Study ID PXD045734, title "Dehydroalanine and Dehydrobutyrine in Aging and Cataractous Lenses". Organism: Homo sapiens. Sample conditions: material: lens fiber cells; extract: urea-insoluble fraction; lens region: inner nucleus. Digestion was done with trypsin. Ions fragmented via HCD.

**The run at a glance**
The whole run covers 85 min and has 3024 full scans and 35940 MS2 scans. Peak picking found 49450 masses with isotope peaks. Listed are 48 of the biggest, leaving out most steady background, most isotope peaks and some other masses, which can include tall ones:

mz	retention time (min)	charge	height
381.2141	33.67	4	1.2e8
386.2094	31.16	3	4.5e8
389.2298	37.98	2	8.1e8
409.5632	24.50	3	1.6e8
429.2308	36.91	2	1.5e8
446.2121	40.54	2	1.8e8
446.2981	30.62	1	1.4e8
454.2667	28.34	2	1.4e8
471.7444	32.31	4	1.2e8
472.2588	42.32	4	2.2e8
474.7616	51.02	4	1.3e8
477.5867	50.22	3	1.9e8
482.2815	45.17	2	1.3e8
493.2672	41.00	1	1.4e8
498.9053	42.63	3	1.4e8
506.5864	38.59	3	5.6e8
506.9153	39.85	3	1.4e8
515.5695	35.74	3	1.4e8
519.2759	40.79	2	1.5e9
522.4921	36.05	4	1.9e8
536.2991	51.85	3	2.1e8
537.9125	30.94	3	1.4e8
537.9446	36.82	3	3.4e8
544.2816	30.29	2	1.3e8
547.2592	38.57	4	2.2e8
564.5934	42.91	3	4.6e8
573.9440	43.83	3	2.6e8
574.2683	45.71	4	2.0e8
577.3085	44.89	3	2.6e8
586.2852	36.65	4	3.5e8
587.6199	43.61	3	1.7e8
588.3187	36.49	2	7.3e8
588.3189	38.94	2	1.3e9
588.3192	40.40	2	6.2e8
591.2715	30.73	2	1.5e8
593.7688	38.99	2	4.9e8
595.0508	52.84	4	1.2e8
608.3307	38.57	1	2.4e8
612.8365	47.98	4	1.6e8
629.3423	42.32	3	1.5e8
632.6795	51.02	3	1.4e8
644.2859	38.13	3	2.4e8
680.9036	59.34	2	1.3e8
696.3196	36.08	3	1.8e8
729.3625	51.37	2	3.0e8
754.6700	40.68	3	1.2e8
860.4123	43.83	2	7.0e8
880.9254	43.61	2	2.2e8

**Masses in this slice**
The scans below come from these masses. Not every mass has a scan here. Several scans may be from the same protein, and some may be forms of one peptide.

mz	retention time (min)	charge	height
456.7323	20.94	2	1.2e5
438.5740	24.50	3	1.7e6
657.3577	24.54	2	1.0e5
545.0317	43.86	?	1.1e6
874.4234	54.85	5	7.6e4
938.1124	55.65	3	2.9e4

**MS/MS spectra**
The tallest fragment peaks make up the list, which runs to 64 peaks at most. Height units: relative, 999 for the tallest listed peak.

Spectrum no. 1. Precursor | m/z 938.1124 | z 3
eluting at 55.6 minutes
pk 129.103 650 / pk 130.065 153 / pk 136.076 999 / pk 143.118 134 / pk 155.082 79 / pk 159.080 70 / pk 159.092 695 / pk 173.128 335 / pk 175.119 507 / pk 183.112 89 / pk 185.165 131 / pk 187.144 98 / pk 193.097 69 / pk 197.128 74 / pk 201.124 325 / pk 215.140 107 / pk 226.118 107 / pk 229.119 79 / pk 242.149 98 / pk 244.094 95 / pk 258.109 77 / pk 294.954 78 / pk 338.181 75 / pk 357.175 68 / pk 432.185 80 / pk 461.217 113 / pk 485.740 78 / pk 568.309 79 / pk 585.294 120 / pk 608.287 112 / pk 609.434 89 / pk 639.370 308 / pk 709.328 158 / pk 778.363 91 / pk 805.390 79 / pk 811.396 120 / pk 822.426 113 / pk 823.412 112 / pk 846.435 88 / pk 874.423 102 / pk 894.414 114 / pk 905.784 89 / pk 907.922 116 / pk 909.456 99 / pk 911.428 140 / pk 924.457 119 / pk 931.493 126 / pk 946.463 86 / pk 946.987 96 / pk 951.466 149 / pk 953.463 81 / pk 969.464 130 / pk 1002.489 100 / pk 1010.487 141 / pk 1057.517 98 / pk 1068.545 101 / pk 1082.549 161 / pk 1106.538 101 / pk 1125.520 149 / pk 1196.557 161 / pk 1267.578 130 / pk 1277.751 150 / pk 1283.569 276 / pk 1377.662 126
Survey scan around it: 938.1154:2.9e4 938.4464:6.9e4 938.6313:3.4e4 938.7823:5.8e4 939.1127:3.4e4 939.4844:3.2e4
Putative peptide: (cam)-LPSNVDQSALSC(cam)SLSADGMLTFC(cam)GPK
Confidence in the match: 70%
Runners-up: something else, probability 30%
Peak assignments: y4 at 461.217, y5 at 608.287, y6 at 709.328, y7 at 822.426, y8 at 953.463, y9 at 1010.487, y10 at 1125.520, y11 at 1196.557, y12 at 1283.569, b5 at 568.309, b7 at 811.396, b9 at 969.464, b10 at 1082.549, y1-H2O at 129.103, y7-NH3 at 805.390, b9-H2O at 951.466, a1 at 143.118, internal-ADG at 244.094

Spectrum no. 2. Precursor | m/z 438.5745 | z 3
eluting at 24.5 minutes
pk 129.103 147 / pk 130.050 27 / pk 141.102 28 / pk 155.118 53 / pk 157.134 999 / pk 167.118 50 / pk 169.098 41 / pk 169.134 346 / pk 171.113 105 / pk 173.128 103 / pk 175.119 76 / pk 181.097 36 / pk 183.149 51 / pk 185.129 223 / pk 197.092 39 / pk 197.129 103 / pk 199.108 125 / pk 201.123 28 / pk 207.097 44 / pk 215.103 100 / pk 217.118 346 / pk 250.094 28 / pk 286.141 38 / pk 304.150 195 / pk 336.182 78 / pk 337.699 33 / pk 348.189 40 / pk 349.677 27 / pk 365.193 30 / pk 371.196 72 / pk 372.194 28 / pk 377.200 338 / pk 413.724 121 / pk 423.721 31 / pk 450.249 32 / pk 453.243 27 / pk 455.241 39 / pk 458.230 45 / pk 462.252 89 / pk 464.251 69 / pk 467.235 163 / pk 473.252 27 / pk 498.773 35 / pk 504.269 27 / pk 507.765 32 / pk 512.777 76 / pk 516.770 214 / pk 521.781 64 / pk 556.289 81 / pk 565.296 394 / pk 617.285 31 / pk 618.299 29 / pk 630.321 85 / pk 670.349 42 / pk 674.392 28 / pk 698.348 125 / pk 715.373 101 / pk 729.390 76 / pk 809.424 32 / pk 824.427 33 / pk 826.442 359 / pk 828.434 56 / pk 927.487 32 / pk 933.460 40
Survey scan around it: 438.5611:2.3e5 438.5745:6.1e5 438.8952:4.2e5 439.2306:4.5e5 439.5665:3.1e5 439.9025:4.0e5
Putative peptide: AIPVSREEKPTS
Confidence in the match: 99%
Runners-up: n/a
Peak assignments: y2 at 207.097, y3 at 304.150, y7^2 at 423.721, y8 at 933.460, y8^2 at 467.235, y9^2 at 516.770, y10^2 at 565.296, y10^3 at 377.200, b2 at 185.129, y3-H2O at 286.141, y8-H2O^2 at 458.230, y9-H2O^2 at 507.765, y10-H2O^2 at 556.289, b2-H2O at 167.118, a2 at 157.134, internal-PVSREE at 698.348

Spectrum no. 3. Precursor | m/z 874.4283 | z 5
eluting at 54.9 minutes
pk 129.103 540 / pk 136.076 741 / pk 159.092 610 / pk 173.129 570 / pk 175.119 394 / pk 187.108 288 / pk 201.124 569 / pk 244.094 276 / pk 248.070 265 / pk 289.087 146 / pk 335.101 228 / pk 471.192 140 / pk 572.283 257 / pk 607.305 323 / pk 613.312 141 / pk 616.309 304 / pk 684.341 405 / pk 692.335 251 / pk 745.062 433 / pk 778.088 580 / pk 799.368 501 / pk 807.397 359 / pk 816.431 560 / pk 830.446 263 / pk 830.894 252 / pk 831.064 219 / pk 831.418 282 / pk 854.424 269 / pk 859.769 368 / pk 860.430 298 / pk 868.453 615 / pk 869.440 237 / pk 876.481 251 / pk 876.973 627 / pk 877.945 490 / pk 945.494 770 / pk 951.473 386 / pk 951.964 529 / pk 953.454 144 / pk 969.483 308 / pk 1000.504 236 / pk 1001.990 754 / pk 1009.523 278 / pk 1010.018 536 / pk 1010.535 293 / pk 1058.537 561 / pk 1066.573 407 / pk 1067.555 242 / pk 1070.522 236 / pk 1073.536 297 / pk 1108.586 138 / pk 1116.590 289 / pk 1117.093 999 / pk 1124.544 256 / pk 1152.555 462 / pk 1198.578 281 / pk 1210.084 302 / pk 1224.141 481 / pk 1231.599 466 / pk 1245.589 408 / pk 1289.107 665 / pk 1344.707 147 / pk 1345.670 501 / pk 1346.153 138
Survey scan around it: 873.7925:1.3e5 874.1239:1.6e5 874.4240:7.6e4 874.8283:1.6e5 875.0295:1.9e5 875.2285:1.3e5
Putative peptide: YRLPSNVDQSALSC(cam)SLSADGMLTFC(cam)GPKIQ(deam)TGLDATHAER
Confidence in the match: 65%
Runners-up: something else, probability 35%
Peak assignments: y1 at 175.119, y5 at 613.312, y6 at 684.341, y7 at 799.368, y9 at 969.483, y10 at 1070.522, y16^2 at 877.945, y17^2 at 951.473, y18^2 at 1001.990, y19^2 at 1058.537, y21^2 at 1152.555, y22^2 at 1210.084, y23^2 at 1245.589, y24^2 at 1289.107, y25^2 at 1345.670, b7 at 830.446, b8 at 945.494, b9 at 1073.536, b11 at 1231.599, b11^2 at 616.309, b12 at 1344.707, b10-NH3^2 at 572.283, b11-H2O^2 at 607.305, b15-H2O^2 at 830.894, internal-LS-CO at 173.129, internal-LS at 201.124, internal-DQ at 244.094, internal-SC(cam) at 248.070, internal-SC(cam)S at 335.101, imm Y at 136.076

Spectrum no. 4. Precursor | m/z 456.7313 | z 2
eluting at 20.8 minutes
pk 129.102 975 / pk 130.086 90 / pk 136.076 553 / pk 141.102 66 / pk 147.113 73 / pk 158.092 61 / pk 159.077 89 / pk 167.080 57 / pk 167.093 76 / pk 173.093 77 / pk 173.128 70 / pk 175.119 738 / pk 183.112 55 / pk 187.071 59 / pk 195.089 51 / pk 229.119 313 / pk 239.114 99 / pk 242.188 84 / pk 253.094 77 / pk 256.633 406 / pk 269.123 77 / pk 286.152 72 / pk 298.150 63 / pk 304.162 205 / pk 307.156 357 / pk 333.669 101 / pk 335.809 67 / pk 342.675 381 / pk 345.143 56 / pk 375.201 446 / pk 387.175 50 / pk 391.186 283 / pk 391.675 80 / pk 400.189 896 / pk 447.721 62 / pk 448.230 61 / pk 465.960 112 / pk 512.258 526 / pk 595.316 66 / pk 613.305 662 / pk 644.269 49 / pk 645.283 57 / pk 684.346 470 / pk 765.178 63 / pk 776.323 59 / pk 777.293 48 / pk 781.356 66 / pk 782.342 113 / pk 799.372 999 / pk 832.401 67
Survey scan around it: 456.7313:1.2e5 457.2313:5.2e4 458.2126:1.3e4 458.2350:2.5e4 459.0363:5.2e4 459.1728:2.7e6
Putative peptide: LDATHAER
Confidence in the match: 99%
Runners-up: n/a
Peak assignments: y1 at 175.119, y2 at 304.162, y3 at 375.201, y4 at 512.258, y4^2 at 256.633, y5 at 613.305, y5^2 at 307.156, y6 at 684.346, y6^2 at 342.675, y7 at 799.372, y7^2 at 400.189, b2 at 229.119, y1-NH3 at 158.092, y2-H2O at 286.152, y5-H2O^2 at 298.150, y6-H2O^2 at 333.669, y7-H2O at 781.356, y7-NH3 at 782.342, y7-H2O^2 at 391.186, y7-NH3^2 at 391.675, prec-H2O^2 at 447.721, internal-DA-CO at 159.077, internal-AT at 173.093, internal-DA at 187.071, internal-TH at 239.114

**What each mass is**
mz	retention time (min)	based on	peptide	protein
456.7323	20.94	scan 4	LDATHAER	CRYAA
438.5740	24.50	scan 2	AIPVSREEKPTS	CRYAA
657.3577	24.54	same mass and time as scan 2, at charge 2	AIPVSREEKPTS	CRYAA
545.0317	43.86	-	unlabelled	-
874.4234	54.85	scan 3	YRLPSNVDQSALSC(cam)SLSADGMLTFC(cam)GPKIQ(deam)TGLDATHAER (uncertain)	CRYAA, if the peptide is right
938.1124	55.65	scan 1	(cam)-LPSNVDQSALSC(cam)SLSADGMLTFC(cam)GPK (uncertain)	CRYAA, if the peptide is right

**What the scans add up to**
- Scans 2 and 4: 2 peptides of Alpha-crystallin A chain (CRYAA, P02489). These scans cover residues 150-169 of its 173 residues. Scans 1 and 3 may belong here too.